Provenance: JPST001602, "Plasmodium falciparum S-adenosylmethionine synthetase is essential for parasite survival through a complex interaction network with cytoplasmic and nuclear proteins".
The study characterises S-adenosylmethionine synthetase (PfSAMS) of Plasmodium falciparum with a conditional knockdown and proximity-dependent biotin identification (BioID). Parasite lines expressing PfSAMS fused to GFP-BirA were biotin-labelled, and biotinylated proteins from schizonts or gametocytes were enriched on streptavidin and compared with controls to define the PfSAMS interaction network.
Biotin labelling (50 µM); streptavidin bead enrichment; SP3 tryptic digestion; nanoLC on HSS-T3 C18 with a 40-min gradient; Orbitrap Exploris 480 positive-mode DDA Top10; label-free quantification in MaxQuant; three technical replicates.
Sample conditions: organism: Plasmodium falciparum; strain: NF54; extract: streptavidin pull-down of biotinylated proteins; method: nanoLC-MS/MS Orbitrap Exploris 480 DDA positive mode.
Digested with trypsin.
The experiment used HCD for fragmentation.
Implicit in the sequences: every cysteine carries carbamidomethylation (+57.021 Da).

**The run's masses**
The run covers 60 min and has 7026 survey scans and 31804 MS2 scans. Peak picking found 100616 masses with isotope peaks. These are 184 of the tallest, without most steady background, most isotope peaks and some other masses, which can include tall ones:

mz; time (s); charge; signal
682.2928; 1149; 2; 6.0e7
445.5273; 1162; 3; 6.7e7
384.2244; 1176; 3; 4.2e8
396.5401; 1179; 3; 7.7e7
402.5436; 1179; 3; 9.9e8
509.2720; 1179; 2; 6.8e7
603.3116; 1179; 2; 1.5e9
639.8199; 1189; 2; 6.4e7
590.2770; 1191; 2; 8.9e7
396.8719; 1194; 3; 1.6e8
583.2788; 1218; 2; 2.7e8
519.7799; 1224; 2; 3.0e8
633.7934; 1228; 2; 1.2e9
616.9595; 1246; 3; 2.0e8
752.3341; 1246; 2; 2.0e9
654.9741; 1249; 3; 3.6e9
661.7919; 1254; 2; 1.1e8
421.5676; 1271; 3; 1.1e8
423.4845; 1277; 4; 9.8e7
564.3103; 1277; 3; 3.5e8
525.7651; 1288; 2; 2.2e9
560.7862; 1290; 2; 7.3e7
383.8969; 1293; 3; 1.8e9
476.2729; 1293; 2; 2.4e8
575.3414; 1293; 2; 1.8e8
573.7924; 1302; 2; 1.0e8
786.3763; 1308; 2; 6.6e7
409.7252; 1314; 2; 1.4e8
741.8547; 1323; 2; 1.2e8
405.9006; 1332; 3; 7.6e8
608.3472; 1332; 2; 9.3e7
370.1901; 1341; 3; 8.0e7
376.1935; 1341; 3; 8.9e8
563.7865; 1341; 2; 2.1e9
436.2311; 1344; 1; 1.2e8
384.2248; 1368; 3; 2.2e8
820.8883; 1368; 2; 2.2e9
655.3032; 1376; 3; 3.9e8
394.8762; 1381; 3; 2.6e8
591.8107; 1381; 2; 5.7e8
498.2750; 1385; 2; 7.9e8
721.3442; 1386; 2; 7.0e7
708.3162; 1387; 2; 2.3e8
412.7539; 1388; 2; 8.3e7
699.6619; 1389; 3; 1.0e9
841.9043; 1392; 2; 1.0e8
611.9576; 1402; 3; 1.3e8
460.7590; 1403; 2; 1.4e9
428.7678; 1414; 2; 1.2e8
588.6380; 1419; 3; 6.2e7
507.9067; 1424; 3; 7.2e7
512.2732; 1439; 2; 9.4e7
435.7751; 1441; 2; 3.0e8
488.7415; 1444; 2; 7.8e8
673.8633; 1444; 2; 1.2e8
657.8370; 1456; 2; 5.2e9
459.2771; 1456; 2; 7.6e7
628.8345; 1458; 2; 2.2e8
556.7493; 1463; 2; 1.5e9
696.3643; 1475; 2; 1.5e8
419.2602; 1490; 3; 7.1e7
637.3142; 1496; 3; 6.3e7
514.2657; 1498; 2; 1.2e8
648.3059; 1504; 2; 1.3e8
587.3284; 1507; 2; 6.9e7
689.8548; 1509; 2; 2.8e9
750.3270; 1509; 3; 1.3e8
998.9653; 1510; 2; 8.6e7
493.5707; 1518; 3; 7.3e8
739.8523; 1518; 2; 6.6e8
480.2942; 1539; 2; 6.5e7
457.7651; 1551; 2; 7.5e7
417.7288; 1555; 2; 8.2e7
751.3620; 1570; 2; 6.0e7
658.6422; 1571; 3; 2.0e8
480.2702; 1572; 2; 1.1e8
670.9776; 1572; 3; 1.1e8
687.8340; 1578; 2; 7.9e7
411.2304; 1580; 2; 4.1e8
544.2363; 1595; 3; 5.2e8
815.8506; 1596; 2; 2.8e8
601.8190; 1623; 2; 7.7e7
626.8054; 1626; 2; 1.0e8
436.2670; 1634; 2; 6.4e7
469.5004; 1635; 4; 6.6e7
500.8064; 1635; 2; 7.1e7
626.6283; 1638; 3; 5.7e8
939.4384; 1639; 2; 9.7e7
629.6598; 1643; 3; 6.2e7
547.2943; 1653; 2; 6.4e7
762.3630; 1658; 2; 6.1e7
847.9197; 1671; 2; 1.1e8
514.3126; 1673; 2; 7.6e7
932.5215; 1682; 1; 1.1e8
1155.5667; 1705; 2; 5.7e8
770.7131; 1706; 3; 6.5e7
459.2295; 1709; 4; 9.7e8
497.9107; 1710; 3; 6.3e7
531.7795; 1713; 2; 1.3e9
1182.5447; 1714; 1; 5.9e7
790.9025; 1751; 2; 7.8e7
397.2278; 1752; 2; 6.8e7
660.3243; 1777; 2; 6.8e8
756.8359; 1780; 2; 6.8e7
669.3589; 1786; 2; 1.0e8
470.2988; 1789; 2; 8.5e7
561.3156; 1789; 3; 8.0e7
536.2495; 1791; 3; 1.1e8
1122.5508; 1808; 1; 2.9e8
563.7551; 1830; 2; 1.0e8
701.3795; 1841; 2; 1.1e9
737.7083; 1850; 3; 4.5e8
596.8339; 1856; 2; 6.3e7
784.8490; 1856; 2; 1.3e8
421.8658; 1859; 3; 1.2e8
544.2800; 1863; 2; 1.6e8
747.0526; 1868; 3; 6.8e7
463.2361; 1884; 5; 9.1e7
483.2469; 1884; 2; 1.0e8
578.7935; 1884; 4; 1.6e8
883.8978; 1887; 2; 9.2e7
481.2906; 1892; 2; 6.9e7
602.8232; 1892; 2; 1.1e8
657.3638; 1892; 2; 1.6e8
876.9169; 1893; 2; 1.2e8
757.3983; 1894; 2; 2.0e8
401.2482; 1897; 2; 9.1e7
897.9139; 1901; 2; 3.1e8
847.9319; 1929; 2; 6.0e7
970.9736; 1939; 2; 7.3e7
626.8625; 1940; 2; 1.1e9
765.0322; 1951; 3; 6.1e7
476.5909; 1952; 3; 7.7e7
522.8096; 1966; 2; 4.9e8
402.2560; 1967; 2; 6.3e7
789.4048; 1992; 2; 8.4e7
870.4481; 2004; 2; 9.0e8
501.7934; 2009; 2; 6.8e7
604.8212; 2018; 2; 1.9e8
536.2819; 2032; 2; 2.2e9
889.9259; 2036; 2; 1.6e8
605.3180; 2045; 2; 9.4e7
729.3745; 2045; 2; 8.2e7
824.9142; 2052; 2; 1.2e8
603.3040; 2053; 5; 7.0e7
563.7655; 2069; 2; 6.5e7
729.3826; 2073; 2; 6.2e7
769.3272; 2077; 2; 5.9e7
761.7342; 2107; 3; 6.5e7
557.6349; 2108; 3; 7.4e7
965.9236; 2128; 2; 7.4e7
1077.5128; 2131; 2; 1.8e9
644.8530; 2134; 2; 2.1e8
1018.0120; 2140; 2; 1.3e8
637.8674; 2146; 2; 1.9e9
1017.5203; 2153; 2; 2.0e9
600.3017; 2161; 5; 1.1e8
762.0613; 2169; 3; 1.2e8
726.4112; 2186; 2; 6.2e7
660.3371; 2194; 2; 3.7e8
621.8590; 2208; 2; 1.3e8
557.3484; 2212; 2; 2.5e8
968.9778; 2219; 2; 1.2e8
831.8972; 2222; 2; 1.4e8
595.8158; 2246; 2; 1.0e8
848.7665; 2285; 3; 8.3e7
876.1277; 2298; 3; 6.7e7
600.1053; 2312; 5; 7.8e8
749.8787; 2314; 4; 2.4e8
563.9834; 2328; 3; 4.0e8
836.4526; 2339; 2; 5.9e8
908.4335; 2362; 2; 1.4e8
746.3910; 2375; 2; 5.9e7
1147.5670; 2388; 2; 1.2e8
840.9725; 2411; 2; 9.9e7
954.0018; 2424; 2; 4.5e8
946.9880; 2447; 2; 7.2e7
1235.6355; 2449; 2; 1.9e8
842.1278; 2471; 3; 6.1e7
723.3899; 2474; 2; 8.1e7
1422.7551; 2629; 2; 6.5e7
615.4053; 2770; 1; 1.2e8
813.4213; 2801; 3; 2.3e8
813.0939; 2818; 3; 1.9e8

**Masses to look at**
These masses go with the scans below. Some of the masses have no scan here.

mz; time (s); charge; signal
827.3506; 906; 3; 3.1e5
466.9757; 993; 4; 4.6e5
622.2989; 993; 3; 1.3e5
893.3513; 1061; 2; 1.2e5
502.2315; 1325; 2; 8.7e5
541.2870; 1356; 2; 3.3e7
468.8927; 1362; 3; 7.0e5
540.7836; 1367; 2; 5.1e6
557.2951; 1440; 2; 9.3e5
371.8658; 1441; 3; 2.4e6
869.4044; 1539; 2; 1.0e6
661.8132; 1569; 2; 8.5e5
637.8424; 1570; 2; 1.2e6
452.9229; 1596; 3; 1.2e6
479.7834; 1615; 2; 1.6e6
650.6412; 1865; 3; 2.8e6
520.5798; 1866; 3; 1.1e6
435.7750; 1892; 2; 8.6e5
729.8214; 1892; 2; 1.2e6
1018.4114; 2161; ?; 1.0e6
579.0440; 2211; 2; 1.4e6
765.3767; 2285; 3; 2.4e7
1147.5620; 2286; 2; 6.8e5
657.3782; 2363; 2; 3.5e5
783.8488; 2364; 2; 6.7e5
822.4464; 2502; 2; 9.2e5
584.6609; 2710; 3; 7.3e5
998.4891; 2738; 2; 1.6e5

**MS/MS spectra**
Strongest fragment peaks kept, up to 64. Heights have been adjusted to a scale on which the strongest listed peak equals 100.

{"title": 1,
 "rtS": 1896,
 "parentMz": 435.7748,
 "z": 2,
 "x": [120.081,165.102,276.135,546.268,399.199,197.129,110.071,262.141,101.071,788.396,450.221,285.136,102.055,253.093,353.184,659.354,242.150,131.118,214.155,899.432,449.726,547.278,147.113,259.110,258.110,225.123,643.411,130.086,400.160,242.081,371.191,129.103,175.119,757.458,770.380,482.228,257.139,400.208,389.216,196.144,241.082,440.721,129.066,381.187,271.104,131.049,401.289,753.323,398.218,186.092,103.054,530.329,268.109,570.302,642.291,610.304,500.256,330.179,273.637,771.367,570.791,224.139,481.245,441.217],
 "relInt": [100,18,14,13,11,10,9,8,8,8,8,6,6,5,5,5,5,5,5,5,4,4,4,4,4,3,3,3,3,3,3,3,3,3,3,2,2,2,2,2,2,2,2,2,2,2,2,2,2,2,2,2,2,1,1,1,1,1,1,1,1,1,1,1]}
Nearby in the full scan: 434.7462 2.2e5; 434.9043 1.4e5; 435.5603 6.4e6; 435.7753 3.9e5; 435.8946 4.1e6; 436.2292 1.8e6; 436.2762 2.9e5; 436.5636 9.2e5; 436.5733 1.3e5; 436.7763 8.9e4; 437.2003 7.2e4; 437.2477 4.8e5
Possible identities:
  INLELLR (leaning, 70%)
  INIELLR (doubtful, 20%)
The sequence fits with Ile and with Leu.
Fragment assignments under the best match:
m/z 102.055: E immonium
m/z 175.119: y1+
m/z 401.289: y3+
m/z 530.329: y4+
m/z 643.411: y5+
m/z 757.458: y6+
Probable second peptide in the scan: FQIQEIFHDK (3+, m/z 435.56): y1+ 147.113, y2+ 262.141, b2+ 276.135, b3+ 389.216, y3+ 399.199, y4+ 546.268, y5+ 659.354, y6+ 788.396

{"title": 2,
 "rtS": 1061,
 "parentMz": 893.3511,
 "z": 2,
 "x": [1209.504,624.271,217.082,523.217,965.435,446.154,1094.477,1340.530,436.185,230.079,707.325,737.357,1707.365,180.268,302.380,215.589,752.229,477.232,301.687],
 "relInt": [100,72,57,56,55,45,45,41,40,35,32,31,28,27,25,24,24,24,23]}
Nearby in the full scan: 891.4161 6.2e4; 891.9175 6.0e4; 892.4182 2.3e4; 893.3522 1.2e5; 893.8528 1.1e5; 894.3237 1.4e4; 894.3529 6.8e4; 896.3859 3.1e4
Possible identities:
  SENDMDENNITSCEK (confident, 99%)
Fragment assignments:
m/z 217.082: b2+
m/z 230.079: int. ND
m/z 436.185: y3+
m/z 446.154: b4+
m/z 523.217: y4+
m/z 624.271: y5+
m/z 737.357: y6+
m/z 965.435: y8+
m/z 1094.477: y9+
m/z 1209.504: y10+
m/z 1340.530: y11+

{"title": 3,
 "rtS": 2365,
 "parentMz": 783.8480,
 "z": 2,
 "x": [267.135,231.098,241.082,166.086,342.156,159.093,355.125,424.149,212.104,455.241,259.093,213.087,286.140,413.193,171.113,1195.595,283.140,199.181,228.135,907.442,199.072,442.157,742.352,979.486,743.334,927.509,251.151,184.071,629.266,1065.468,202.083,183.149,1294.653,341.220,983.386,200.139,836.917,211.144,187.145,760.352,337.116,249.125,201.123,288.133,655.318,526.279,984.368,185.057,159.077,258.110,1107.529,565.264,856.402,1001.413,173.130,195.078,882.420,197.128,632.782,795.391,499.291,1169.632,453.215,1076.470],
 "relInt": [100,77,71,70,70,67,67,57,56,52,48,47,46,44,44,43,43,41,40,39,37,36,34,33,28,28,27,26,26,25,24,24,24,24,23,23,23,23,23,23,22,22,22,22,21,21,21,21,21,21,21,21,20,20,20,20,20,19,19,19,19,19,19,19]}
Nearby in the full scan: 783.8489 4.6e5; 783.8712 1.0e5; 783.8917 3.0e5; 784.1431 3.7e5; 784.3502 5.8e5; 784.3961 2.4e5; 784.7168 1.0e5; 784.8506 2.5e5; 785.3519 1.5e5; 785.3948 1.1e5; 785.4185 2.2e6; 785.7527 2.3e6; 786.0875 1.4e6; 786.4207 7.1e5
Possible identities:
  EENSEAGFHIWTF (confident, 99%)
Fragment assignments:
m/z 159.093: W immonium
m/z 166.086: y1+
m/z 231.098: a2+
m/z 241.082: b2-H2O+
m/z 249.125: y2-H2O+
m/z 258.110: int. EAG
m/z 259.093: b2+
m/z 267.135: y2+
m/z 342.156: int. GFH
m/z 355.125: b3-H2O+
m/z 413.193: int. AGFH
m/z 442.157: b4-H2O+
m/z 453.215: y3+
m/z 455.241: int. GFHI
m/z 907.442: y7+
m/z 983.386: b9-H2O+
m/z 984.368: b9-NH3+
m/z 1107.529: y9+

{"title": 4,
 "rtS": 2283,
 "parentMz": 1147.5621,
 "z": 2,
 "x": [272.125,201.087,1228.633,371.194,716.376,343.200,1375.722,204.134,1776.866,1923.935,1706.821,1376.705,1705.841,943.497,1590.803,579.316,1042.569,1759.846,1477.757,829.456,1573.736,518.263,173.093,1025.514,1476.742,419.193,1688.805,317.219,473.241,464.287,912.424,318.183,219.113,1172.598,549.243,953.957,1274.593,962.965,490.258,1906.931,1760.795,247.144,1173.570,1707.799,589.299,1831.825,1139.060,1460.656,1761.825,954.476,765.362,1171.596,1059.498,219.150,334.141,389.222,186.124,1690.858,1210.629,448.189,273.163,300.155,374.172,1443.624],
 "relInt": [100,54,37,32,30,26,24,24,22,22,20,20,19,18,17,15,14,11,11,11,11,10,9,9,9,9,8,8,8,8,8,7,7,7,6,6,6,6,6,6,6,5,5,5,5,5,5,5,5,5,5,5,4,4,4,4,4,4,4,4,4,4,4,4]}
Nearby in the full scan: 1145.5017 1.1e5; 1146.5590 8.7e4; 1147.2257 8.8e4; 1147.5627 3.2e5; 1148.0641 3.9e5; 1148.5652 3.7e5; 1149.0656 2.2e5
Possible identities:
  AEAVFADNTFGEVNLHDFIGK (confident, 99%)
Fragment assignments:
m/z 173.093: a2+
m/z 186.124: y2-H2O+
m/z 201.087: b2+
m/z 204.134: y2+
m/z 219.113: int. FA
m/z 219.150: int. VF-CO
m/z 247.144: int. VF
m/z 272.125: b3+
m/z 300.155: int. EAV
m/z 317.219: y3+
m/z 318.183: int. AVF
m/z 334.141: int. FAD
m/z 343.200: a4+
m/z 371.194: b4+
m/z 389.222: int. AVFA
m/z 464.287: y4+
m/z 518.263: b5+
m/z 579.316: y5+
m/z 589.299: b6+
m/z 716.376: y6+
m/z 829.456: y7+
m/z 943.497: y8+
m/z 953.957: y17-NH3++
m/z 1042.569: y9+
m/z 1139.060: precursor-NH3++
m/z 1210.629: y11-H2O+
m/z 1228.633: y11+
m/z 1375.722: y12+
m/z 1476.742: y13+
m/z 1477.757: y13+ isotope
m/z 1590.803: y14+
m/z 1688.805: y15-NH3+
m/z 1705.841: y15+
m/z 1759.846: y16-NH3+
m/z 1776.866: y16+
m/z 1923.935: y17+

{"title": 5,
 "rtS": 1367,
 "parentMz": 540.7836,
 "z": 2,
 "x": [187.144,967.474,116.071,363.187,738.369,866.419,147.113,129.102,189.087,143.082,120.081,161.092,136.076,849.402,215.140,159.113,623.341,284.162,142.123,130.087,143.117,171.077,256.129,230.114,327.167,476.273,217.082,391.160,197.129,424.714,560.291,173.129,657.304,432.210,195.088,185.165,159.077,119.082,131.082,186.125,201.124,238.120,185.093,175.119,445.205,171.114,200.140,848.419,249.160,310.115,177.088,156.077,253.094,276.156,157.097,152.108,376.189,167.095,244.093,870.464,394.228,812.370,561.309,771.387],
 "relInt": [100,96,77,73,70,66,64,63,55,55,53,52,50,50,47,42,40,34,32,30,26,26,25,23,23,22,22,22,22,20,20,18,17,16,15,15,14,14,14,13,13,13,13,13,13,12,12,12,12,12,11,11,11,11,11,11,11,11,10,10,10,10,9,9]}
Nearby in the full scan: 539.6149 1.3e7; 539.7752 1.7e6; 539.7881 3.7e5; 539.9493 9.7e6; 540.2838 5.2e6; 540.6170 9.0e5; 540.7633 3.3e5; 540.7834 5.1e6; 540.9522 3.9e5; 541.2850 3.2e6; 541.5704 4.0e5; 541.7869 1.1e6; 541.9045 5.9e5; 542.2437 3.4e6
Possible identities:
  ITQDFISEK (confident, 99%)
Fragment assignments:
m/z 120.081: F immonium
m/z 129.102: y1-H2O+
m/z 130.087: y1-NH3+
m/z 147.113: y1+
m/z 173.129: int. IS-CO
m/z 187.144: a2+
m/z 189.087: int. SE-CO
m/z 197.129: b2-H2O+
m/z 201.124: int. IS
m/z 215.140: b2+
m/z 217.082: int. SE
m/z 230.114: int. TQ
m/z 244.093: int. QD
m/z 276.156: y2+
m/z 363.187: y3+
m/z 376.189: int. DFI
m/z 391.160: int. QDF
m/z 424.714: y7-H2O++
m/z 476.273: y4+
m/z 623.341: y5+
m/z 738.369: y6+
m/z 848.419: y7-H2O+
m/z 849.402: y7-NH3+
m/z 866.419: y7+
m/z 967.474: y8+

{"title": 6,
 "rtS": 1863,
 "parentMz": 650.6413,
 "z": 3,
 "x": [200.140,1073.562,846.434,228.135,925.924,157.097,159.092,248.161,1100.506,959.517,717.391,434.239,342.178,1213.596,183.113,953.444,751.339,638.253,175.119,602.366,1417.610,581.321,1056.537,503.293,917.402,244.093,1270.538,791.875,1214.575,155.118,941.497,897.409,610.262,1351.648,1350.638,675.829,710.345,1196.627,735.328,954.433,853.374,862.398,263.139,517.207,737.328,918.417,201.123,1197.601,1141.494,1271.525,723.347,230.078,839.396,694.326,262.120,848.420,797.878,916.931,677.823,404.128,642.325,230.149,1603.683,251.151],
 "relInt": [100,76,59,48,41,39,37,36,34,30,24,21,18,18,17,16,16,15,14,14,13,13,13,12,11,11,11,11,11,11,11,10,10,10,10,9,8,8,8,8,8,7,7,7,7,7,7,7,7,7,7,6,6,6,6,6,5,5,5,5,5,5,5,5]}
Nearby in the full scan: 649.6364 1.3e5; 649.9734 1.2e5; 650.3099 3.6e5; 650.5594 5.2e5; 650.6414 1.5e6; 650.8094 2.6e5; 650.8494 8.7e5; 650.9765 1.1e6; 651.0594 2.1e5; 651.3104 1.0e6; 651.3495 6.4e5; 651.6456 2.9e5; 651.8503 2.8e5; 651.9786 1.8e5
Possible identities:
  VGAENEHIFNEEFWTK (confident, 99%)
Fragment assignments:
m/z 157.097: b2+
m/z 159.092: W immonium
m/z 200.140: a3+
m/z 228.135: b3+
m/z 230.149: y2-H2O+
m/z 244.093: int. EN
m/z 248.161: y2+
m/z 251.151: int. HI
m/z 262.120: int. FN
m/z 434.239: y3+
m/z 675.829: y10++
m/z 710.345: y5+
m/z 737.328: b7+
m/z 839.396: y6+
m/z 853.374: y13-NH3++
m/z 897.409: y14++
m/z 916.931: y15-H2O++
m/z 917.402: y15-NH3++
m/z 925.924: y15++
m/z 953.444: y7+
m/z 1100.506: y8+
m/z 1213.596: y9+
m/z 1350.638: y10+
m/z 1351.648: y10+ isotope
Probable second peptide in the scan: NINIEDVTNLR (2+, m/z 650.85): y1+ 175.119, b3+ 342.178, y4+ 503.293, y5+ 602.366, y6+ 717.391, y7+ 846.434, y8+ 959.517, y9+ 1073.562

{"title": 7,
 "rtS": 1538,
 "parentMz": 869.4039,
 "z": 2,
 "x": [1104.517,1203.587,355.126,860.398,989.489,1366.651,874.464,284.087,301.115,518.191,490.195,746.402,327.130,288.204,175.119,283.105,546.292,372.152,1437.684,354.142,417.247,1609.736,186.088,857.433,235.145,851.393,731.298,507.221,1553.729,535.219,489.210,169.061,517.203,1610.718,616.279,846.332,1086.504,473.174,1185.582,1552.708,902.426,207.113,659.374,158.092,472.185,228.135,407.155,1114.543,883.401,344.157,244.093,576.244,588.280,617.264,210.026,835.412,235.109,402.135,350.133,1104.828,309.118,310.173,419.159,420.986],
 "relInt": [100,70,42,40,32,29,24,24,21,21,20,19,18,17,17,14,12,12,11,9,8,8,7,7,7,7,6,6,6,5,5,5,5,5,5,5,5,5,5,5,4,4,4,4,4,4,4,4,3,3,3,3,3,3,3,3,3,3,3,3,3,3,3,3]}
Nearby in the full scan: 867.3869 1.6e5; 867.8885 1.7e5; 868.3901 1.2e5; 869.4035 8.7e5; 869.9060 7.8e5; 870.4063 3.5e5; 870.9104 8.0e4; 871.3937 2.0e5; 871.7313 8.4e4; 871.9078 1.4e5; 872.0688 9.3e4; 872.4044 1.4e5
Possible identities:
  QGDAYVDDQSIEEIR (confident, 99%)
Fragment assignments:
m/z 158.092: a2+
m/z 169.061: b2-NH3+
m/z 175.119: y1+
m/z 186.088: b2+
m/z 207.113: int. AY-CO
m/z 235.109: int. AY
m/z 244.093: int. DQ
m/z 283.105: b3-H2O+
m/z 284.087: b3-NH3+
m/z 288.204: y2+
m/z 301.115: b3+
m/z 344.157: a4+
m/z 350.133: int. DAY
m/z 354.142: b4-H2O+
m/z 355.126: b4-NH3+
m/z 372.152: b4+
m/z 407.155: int. GDAY
m/z 417.247: y3+
m/z 507.221: a5+
m/z 517.203: b5-H2O+
m/z 518.191: b5-NH3+
m/z 535.219: b5+
m/z 546.292: y4+
m/z 616.279: b6-H2O+
m/z 659.374: y5+
m/z 731.298: b7-H2O+
m/z 746.402: y6+
m/z 846.332: b8-H2O+
m/z 857.433: y7-NH3+
m/z 860.398: precursor-H2O++
m/z 874.464: y7+
m/z 989.489: y8+
m/z 1086.504: y9-H2O+
m/z 1104.517: y9+
m/z 1185.582: y10-H2O+
m/z 1203.587: y10+
m/z 1366.651: y11+
m/z 1437.684: y12+
m/z 1552.708: y13+
m/z 1609.736: y14+

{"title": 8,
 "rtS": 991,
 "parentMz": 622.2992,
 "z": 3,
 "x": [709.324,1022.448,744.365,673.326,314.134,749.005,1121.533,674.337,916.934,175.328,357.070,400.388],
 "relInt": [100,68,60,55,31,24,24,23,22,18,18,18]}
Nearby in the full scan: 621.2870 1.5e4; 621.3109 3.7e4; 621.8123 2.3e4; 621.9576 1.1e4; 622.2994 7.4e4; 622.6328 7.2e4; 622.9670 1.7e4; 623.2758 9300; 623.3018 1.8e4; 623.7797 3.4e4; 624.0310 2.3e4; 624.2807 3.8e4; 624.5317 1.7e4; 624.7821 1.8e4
Possible identities:
  ATGNHDIPTDVASTNSHK (tentative, 60%)
  other (tentative, 40%)
Fragment assignments:
m/z 314.134: int. PTD
m/z 673.326: y6+
m/z 709.324: b7+
m/z 744.365: y7+
m/z 1022.448: b10+
m/z 1121.533: b11+

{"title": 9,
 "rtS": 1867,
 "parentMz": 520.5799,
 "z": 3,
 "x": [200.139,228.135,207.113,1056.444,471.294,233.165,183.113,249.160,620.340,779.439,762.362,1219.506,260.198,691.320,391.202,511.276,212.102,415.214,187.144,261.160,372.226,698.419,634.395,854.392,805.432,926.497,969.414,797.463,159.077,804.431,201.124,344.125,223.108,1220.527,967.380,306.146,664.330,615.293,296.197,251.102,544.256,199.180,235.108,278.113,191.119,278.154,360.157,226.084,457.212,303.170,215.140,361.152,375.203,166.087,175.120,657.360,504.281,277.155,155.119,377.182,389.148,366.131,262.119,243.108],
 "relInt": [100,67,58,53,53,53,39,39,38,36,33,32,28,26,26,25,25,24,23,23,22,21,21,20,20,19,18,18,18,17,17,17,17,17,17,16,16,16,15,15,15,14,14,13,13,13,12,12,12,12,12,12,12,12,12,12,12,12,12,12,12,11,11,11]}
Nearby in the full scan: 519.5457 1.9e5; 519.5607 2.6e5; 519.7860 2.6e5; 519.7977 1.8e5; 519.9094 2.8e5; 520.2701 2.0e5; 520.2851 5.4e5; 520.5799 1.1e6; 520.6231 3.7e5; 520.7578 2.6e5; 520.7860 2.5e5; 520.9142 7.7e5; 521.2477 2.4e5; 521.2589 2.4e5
Possible identities:
  INIYSDYFEHMK (confident, 99%)
Fragment assignments:
m/z 200.139: a2+
m/z 228.135: b2+
m/z 278.154: y2+
m/z 366.131: int. YSD
m/z 391.202: int. NIY
m/z 415.214: y3+
m/z 504.281: b4+
m/z 544.256: y4+
m/z 691.320: y5+
m/z 854.392: y6+
m/z 969.414: y7+
m/z 1056.444: y8+
m/z 1219.506: y9+

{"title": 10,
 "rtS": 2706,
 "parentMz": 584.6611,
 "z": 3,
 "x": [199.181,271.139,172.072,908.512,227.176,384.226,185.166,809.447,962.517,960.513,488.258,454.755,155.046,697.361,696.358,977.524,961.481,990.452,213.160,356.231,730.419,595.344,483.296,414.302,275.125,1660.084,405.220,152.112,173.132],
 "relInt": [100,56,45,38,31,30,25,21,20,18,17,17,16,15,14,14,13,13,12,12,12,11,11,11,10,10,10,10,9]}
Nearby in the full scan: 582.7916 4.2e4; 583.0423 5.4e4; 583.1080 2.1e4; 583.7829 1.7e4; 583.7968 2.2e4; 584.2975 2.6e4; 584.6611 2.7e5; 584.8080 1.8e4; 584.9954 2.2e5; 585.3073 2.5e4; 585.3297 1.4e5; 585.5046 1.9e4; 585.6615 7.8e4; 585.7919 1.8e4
Possible identities: no confident match

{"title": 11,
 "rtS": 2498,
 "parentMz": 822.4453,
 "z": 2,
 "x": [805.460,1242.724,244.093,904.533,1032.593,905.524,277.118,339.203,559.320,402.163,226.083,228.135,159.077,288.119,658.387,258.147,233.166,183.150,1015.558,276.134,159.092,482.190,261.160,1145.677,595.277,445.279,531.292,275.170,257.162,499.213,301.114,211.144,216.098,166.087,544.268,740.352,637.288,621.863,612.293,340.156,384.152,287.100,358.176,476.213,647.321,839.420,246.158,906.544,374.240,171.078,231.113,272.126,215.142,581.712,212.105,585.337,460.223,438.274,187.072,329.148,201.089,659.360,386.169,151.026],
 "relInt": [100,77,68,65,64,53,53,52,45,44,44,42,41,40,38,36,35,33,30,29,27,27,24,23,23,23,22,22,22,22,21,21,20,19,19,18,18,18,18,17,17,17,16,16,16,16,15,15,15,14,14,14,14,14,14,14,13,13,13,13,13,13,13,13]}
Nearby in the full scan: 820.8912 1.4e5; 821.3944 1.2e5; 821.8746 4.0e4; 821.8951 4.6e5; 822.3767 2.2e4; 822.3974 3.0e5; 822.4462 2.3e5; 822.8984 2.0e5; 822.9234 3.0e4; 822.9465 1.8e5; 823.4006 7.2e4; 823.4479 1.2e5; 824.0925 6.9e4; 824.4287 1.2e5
Possible identities:
  TGENPLQVFVNAVQK (confident, 99%)
Fragment assignments:
m/z 159.077: b2+
m/z 183.150: int. PL-CO
m/z 187.072: int. GE
m/z 211.144: int. PL
m/z 212.105: int. NP
m/z 216.098: int. EN-CO
m/z 226.083: int. EN-H2O
m/z 228.135: int. QV
m/z 244.093: int. EN
m/z 257.162: y2-H2O+
m/z 258.147: y2-NH3+
m/z 275.170: y2+
m/z 288.119: b3+
m/z 301.114: int. GEN
m/z 339.203: int. PLQ
m/z 374.240: y3+
m/z 384.152: b4-H2O+
m/z 402.163: b4+
m/z 438.274: int. PLQV
m/z 445.279: y4+
m/z 482.190: b5-NH3+
m/z 499.213: b5+
m/z 559.320: y5+
m/z 585.337: int. PLQVF
m/z 595.277: b6-NH3+
m/z 612.293: b6+
m/z 621.863: y11++
m/z 658.387: y6+
m/z 740.352: b7+
m/z 805.460: y7+
m/z 839.420: b8+
m/z 904.533: y8+
m/z 1015.558: y9-NH3+
m/z 1032.593: y9+
m/z 1145.677: y10+
m/z 1242.724: y11+

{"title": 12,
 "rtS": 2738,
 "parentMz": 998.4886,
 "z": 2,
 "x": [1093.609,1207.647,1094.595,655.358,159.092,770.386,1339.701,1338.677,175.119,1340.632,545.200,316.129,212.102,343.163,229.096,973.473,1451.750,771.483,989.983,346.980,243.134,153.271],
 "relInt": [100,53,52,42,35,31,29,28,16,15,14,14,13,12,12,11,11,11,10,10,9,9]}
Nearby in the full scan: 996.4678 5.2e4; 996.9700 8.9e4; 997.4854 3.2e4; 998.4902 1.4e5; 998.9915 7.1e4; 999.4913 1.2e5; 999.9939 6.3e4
Possible identities:
  WENDLMNPLIDAYVFR (confident, 99%)
Fragment assignments:
m/z 159.092: W immonium
m/z 175.119: y1+
m/z 212.102: int. NP
m/z 316.129: b2+
m/z 343.163: int. NDL
m/z 545.200: b4+
m/z 655.358: y5+
m/z 770.386: y6+
m/z 989.983: precursor-NH3++
m/z 1093.609: y9+
m/z 1207.647: y10+
m/z 1338.677: y11+
m/z 1451.750: y12+

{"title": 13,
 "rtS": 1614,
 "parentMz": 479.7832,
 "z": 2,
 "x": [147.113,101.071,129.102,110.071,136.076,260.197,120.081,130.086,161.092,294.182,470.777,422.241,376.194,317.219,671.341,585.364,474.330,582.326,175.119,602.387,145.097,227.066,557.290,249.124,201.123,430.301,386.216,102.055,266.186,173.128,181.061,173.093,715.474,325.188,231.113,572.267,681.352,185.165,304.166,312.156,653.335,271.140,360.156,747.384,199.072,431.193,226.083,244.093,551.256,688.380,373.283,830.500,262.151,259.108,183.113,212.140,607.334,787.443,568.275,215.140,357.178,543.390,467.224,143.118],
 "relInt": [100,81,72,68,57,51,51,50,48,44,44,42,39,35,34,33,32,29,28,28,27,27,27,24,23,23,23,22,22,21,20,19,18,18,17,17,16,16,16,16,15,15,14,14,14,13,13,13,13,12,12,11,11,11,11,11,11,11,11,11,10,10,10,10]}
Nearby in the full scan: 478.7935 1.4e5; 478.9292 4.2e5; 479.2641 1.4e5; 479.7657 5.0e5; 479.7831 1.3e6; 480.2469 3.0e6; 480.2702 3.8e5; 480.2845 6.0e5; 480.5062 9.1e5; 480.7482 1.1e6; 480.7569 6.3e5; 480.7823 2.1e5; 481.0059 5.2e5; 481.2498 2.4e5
Possible identities:
  QDIQTLLK (confident, 99%)
Fragment assignments:
m/z 101.071: a1+
m/z 129.102: y1-H2O+
m/z 130.086: y1-NH3+
m/z 147.113: y1+
m/z 226.083: b2-H2O+
m/z 227.066: b2-NH3+
m/z 244.093: b2+
m/z 260.197: y2+
m/z 357.178: b3+
m/z 373.283: y3+
m/z 467.224: b4-H2O+
m/z 470.777: precursor-H2O++
m/z 474.330: y4+
m/z 568.275: b5-H2O+
m/z 585.364: y5-NH3+
m/z 602.387: y5+
m/z 681.352: b6-H2O+
m/z 715.474: y6+
m/z 830.500: y7+

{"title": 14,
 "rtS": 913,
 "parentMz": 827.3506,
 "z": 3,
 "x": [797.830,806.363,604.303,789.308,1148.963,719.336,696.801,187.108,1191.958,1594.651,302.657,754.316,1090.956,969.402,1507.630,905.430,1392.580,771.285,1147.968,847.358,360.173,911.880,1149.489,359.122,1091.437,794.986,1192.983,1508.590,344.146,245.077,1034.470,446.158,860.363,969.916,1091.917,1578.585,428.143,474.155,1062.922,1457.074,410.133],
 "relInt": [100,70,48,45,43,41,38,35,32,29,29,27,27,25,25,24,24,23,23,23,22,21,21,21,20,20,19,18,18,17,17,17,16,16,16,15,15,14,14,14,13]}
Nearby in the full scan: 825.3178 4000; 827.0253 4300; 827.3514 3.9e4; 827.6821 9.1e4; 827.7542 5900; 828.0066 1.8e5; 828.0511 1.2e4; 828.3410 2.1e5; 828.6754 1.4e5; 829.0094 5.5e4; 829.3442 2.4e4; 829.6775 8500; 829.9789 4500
Possible identities:
  VSNGGEDEVSNGGEDEVSN[+0.9840]GREDK (fairly confident, 90%)
Fragment assignments:
m/z 187.108: b2+
m/z 302.657: y5++
m/z 344.146: int. DEV
m/z 359.122: int. GGED
m/z 360.173: y6++
m/z 604.303: y5+
m/z 696.801: y13++
m/z 719.336: y6+
m/z 771.285: b8-NH3+
m/z 806.363: y7+
m/z 905.430: y8+
m/z 1034.470: y9+
m/z 1149.489: y10+
m/z 1392.580: y13+

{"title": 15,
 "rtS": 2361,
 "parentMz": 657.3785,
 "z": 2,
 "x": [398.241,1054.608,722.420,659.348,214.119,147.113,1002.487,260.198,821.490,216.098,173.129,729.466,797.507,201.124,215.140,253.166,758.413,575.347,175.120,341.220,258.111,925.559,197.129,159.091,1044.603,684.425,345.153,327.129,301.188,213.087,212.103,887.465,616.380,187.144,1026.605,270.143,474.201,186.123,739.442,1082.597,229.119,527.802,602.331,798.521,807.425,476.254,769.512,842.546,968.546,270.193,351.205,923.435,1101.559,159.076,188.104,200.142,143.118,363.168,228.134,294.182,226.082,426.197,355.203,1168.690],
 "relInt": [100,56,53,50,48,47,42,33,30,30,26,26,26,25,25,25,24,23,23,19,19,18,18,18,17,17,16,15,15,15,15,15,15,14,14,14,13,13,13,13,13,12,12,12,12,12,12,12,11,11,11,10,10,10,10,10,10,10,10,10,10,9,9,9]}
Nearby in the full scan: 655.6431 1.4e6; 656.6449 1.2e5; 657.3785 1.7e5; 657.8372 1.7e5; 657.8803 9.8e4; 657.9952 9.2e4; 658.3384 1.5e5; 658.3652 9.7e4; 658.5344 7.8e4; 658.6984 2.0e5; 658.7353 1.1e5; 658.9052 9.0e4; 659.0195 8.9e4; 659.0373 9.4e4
Possible identities:
  NTFLVDLLPPGK (confident, 99%)
Fragment assignments:
m/z 147.113: y1+
m/z 186.123: y2-H2O+
m/z 188.104: a2+
m/z 216.098: b2+
m/z 301.188: y3+
m/z 345.153: b3-H2O+
m/z 363.168: b3+
m/z 398.241: y4+
m/z 476.254: b4+
m/z 739.442: y7+

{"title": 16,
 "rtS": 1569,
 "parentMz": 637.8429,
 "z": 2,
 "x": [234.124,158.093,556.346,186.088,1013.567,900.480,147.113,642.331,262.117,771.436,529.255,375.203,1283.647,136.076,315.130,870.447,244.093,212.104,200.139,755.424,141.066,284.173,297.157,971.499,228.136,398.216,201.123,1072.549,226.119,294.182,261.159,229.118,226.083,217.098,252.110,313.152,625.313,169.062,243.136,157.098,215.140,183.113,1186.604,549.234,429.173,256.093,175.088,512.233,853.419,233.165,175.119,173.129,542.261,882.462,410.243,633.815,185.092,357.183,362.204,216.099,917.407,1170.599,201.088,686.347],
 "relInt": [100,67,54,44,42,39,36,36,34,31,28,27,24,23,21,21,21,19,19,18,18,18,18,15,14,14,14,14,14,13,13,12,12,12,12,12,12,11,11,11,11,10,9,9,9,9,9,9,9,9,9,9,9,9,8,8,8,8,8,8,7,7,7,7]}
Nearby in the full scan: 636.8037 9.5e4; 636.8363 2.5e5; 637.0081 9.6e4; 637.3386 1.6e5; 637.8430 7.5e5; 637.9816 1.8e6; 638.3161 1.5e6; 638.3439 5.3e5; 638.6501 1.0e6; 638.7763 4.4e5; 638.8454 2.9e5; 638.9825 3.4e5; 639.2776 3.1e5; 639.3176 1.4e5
Possible identities:
  NFLESQPQALK (confident, 99%)
Fragment assignments:
m/z 147.113: y1+
m/z 234.124: a2+
m/z 262.117: b2+
m/z 297.157: int. PQA
m/z 313.152: int. SQP
m/z 375.203: b3+
m/z 410.243: int. PQAL
m/z 556.346: y5+
m/z 771.436: y7+
m/z 882.462: y8-H2O+
m/z 900.480: y8+
m/z 1013.567: y9+
Probable second peptide in the scan: NAENISPNTTDLIMNHK (3+, m/z 637.98): b2+ 186.088, y2+ 284.173, b3+ 315.130, y3+ 398.216, b4+ 429.173, y4+ 529.255, b5+ 542.261, y6+ 755.424, y7+ 870.447, y8+ 971.499, y9+ 1072.549, y11+ 1283.647

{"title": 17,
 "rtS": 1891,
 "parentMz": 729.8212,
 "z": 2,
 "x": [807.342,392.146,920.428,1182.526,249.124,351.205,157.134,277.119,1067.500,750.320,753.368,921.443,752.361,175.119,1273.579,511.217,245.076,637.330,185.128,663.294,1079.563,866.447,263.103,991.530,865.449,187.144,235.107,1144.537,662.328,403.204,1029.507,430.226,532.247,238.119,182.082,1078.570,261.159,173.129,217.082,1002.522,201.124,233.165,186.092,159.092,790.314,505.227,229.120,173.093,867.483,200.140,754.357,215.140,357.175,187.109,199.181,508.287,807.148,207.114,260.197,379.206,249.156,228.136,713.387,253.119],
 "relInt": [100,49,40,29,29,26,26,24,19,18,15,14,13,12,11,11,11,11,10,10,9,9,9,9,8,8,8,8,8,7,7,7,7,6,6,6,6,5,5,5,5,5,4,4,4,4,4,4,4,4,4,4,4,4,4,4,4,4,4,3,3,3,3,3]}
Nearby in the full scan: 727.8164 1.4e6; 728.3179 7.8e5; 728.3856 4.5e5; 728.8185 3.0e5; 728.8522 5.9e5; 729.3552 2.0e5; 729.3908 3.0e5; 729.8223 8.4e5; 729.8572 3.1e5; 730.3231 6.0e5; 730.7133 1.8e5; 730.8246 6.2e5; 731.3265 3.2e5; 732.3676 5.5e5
Possible identities:
  FEDFLGSMENNR (confident, 99%)
Fragment assignments:
m/z 175.119: y1+
m/z 217.082: int. ED-CO
m/z 233.165: int. FL-CO
m/z 235.107: int. DF-CO
m/z 245.076: int. ED
m/z 249.124: a2+
m/z 261.159: int. FL
m/z 263.103: int. DF
m/z 277.119: b2+
m/z 392.146: b3+
m/z 403.204: y3+
m/z 505.227: int. EDFL
m/z 532.247: y4+
m/z 663.294: y5+
m/z 750.320: y6+
m/z 790.314: y7-NH3+
m/z 807.342: y7+
m/z 920.428: y8+
m/z 1067.500: y9+
m/z 1182.526: y10+

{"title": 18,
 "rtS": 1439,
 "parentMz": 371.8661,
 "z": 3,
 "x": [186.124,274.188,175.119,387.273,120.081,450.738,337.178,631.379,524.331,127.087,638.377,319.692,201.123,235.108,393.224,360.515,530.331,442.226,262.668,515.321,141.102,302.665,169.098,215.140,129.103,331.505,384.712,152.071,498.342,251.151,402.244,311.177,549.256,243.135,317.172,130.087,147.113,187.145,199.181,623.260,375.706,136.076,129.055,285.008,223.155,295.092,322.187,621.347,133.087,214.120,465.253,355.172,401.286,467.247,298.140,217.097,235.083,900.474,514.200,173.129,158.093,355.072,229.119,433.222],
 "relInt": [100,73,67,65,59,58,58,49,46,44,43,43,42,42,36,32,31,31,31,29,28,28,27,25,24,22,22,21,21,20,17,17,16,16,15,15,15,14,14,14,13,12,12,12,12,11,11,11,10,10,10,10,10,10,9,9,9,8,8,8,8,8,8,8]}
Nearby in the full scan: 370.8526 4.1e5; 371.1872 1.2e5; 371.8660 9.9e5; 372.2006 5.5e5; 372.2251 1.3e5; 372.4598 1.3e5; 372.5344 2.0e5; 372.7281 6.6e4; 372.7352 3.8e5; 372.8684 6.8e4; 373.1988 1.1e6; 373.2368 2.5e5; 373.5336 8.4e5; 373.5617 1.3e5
Possible identities:
  NVDFNHIVR (confident, 99%)
Fragment assignments:
m/z 120.081: F immonium
m/z 158.093: y1-NH3+
m/z 175.119: y1+
m/z 186.124: a2+
m/z 214.120: b2+
m/z 223.155: int. HI-CO
m/z 251.151: int. HI
m/z 262.668: y4++
m/z 274.188: y2+
m/z 311.177: y5-NH3++
m/z 319.692: y5++
m/z 384.712: y6-NH3++
m/z 387.273: y3+
m/z 393.224: y6++
m/z 442.226: y7-NH3++
m/z 450.738: y7++
m/z 524.331: y4+
m/z 621.347: y5-NH3+
m/z 638.377: y5+
m/z 900.474: y7+

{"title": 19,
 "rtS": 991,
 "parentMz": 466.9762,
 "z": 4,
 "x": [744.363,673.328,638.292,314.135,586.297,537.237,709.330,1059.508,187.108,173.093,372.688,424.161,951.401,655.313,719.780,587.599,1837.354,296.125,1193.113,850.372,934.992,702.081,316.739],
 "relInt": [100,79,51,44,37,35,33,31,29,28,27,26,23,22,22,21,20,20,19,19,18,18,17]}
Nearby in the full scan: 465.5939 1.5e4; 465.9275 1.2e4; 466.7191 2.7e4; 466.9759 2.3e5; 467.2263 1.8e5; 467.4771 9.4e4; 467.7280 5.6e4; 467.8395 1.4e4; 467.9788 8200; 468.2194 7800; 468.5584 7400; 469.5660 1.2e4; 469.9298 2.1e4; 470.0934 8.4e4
Possible identities:
  ATGNHDIPTDVASTNSHK (fairly confident, 90%)
Fragment assignments:
m/z 173.093: b2+
m/z 296.125: int. PTD-H2O
m/z 314.135: int. PTD
m/z 372.688: y7++
m/z 424.161: int. GNHD
m/z 586.297: y5+
m/z 655.313: y6-H2O+
m/z 673.328: y6+
m/z 709.330: b7+
m/z 744.363: y7+
m/z 1059.508: y10+

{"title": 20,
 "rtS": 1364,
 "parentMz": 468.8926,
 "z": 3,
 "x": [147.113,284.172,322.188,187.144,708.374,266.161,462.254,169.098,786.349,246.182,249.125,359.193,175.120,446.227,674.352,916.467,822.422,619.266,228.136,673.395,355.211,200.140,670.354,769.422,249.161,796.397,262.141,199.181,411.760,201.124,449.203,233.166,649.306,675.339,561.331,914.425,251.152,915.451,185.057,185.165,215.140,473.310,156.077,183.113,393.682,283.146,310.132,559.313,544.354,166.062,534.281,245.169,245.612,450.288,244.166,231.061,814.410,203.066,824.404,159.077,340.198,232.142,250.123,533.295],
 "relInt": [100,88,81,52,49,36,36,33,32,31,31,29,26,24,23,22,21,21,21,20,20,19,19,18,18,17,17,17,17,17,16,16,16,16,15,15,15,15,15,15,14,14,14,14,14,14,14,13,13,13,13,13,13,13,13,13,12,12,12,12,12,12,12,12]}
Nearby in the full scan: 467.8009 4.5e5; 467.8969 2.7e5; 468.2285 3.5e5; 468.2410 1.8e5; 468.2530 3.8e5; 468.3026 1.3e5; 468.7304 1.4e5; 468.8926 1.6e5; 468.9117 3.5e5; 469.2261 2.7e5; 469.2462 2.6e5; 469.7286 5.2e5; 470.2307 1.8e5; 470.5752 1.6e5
Possible identities:
  FETIQHDDMIR (leaning, 70%)
  other (doubtful, 30%)
Fragment assignments:
m/z 175.120: y1+
m/z 249.125: a2+
m/z 393.682: y6++
m/z 449.203: y7-NH3++
m/z 534.281: y4+
m/z 649.306: y5+
m/z 786.349: y6+
m/z 914.425: y7+

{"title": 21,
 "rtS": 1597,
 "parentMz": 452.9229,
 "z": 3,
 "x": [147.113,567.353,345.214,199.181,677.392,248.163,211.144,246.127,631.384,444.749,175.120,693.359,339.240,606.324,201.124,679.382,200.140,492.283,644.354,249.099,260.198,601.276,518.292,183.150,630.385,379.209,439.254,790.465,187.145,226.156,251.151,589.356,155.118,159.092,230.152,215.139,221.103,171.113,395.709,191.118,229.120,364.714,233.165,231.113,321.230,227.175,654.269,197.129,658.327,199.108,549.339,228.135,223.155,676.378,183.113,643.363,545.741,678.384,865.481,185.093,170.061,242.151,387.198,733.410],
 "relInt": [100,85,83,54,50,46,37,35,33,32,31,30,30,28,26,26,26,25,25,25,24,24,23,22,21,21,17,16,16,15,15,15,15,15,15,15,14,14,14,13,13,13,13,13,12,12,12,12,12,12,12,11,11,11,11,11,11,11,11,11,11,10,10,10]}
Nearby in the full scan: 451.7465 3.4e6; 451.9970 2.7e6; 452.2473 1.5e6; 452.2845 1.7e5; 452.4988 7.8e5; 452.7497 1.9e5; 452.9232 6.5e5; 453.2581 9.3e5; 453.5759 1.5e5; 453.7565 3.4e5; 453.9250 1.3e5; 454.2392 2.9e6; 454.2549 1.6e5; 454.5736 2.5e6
Possible identities:
  KPLIDPSNFPTK (confident, 99%)
Fragment assignments:
m/z 147.113: y1+
m/z 226.156: b2+
m/z 230.152: y2-H2O+
m/z 248.163: y2+
m/z 321.230: b3-H2O+
m/z 339.240: b3+
m/z 345.214: y3+
m/z 387.198: y7-NH3++
m/z 395.709: y7++
m/z 439.254: int. PLID
m/z 492.283: y4+
m/z 549.339: b5-H2O+
m/z 567.353: b5+
m/z 606.324: y5+
m/z 693.359: y6+
m/z 865.481: b8+

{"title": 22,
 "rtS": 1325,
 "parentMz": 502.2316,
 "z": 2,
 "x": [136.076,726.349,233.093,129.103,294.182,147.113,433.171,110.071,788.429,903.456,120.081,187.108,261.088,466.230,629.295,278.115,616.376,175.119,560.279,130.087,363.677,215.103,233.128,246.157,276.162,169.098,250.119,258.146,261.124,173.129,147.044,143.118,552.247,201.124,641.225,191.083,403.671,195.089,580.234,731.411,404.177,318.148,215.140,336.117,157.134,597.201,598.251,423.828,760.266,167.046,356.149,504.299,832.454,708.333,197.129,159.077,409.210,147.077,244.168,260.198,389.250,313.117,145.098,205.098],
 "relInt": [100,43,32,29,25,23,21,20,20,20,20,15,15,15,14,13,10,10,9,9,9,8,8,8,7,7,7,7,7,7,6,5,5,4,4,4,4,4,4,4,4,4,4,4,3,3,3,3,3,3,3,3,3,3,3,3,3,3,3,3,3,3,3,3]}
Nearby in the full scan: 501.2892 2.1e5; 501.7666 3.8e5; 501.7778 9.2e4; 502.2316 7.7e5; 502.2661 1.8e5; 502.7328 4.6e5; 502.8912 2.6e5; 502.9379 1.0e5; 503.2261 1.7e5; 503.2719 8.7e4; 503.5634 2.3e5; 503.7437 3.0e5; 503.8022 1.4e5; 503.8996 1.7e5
Possible identities:
  YNPYGDFK (confident, 99%)
Fragment assignments:
m/z 120.081: F immonium
m/z 129.103: y1-H2O+
m/z 130.087: y1-NH3+
m/z 136.076: Y immonium
m/z 147.113: y1+
m/z 233.128: int. PY-CO
m/z 250.119: a2+
m/z 261.088: b2-NH3+
m/z 261.124: int. PY
m/z 278.115: b2+
m/z 294.182: y2+
m/z 318.148: int. PYG
m/z 363.677: y6++
m/z 409.210: y3+
m/z 433.171: int. PYGD
m/z 466.230: y4+
m/z 629.295: y5+
m/z 708.333: y6-H2O+
m/z 726.349: y6+

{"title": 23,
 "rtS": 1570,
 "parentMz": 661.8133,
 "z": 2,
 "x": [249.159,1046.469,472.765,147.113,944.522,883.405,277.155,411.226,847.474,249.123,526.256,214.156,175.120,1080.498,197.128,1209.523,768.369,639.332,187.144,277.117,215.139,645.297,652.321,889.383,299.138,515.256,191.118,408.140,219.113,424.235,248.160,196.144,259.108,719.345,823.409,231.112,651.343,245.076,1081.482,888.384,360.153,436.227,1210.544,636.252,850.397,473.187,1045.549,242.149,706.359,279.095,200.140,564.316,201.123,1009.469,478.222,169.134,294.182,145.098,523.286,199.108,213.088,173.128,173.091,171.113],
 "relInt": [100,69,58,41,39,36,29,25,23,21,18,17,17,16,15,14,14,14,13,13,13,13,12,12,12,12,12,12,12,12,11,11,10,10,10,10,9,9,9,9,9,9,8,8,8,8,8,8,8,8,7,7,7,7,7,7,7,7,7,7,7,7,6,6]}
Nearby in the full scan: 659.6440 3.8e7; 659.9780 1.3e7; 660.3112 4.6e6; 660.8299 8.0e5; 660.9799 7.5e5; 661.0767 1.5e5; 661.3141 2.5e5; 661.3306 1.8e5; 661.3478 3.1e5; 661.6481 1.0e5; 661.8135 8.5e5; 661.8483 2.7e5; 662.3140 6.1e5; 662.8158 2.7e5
Possible identities:
  LYYDEIDYTK (confident, 99%)
Fragment assignments:
m/z 147.113: y1+
m/z 248.160: y2+
m/z 249.159: a2+
m/z 277.155: b2+
m/z 408.140: int. YDE
m/z 411.226: y3+
m/z 473.187: int. DEID
m/z 526.256: y4+
m/z 639.332: y5+
m/z 768.369: y6+
m/z 883.405: y7+
m/z 1046.469: y8+
m/z 1209.523: y9+

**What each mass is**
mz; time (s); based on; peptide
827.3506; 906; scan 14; VSNGGEDEVSNGGEDEVSN[+0.9840]GREDK
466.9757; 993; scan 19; ATGNHDIPTDVASTNSHK
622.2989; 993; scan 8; ATGNHDIPTDVASTNSHK (uncertain)
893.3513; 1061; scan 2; SENDMDENNITSCEK
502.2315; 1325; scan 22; YNPYGDFK
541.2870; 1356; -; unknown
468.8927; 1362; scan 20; FETIQHDDMIR (uncertain)
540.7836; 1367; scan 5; ITQDFISEK
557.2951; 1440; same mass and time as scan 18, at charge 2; NVDFNHIVR
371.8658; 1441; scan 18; NVDFNHIVR
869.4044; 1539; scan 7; QGDAYVDDQSIEEIR
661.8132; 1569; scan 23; LYYDEIDYTK
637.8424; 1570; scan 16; NFLESQPQALK
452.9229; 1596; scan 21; KPLIDPSNFPTK
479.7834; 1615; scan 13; QDIQTLLK
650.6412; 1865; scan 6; VGAENEHIFNEEFWTK
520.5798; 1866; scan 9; INIYSDYFEHMK
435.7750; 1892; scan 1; INLELLR (I or L uncertain)
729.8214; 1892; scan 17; FEDFLGSMENNR
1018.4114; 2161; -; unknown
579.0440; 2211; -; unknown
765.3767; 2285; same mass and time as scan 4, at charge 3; AEAVFADNTFGEVNLHDFIGK
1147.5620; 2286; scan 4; AEAVFADNTFGEVNLHDFIGK
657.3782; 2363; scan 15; NTFLVDLLPPGK
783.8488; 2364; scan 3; EENSEAGFHIWTF
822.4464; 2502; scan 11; TGENPLQVFVNAVQK
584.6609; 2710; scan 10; unknown
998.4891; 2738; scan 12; WENDLMNPLIDAYVFR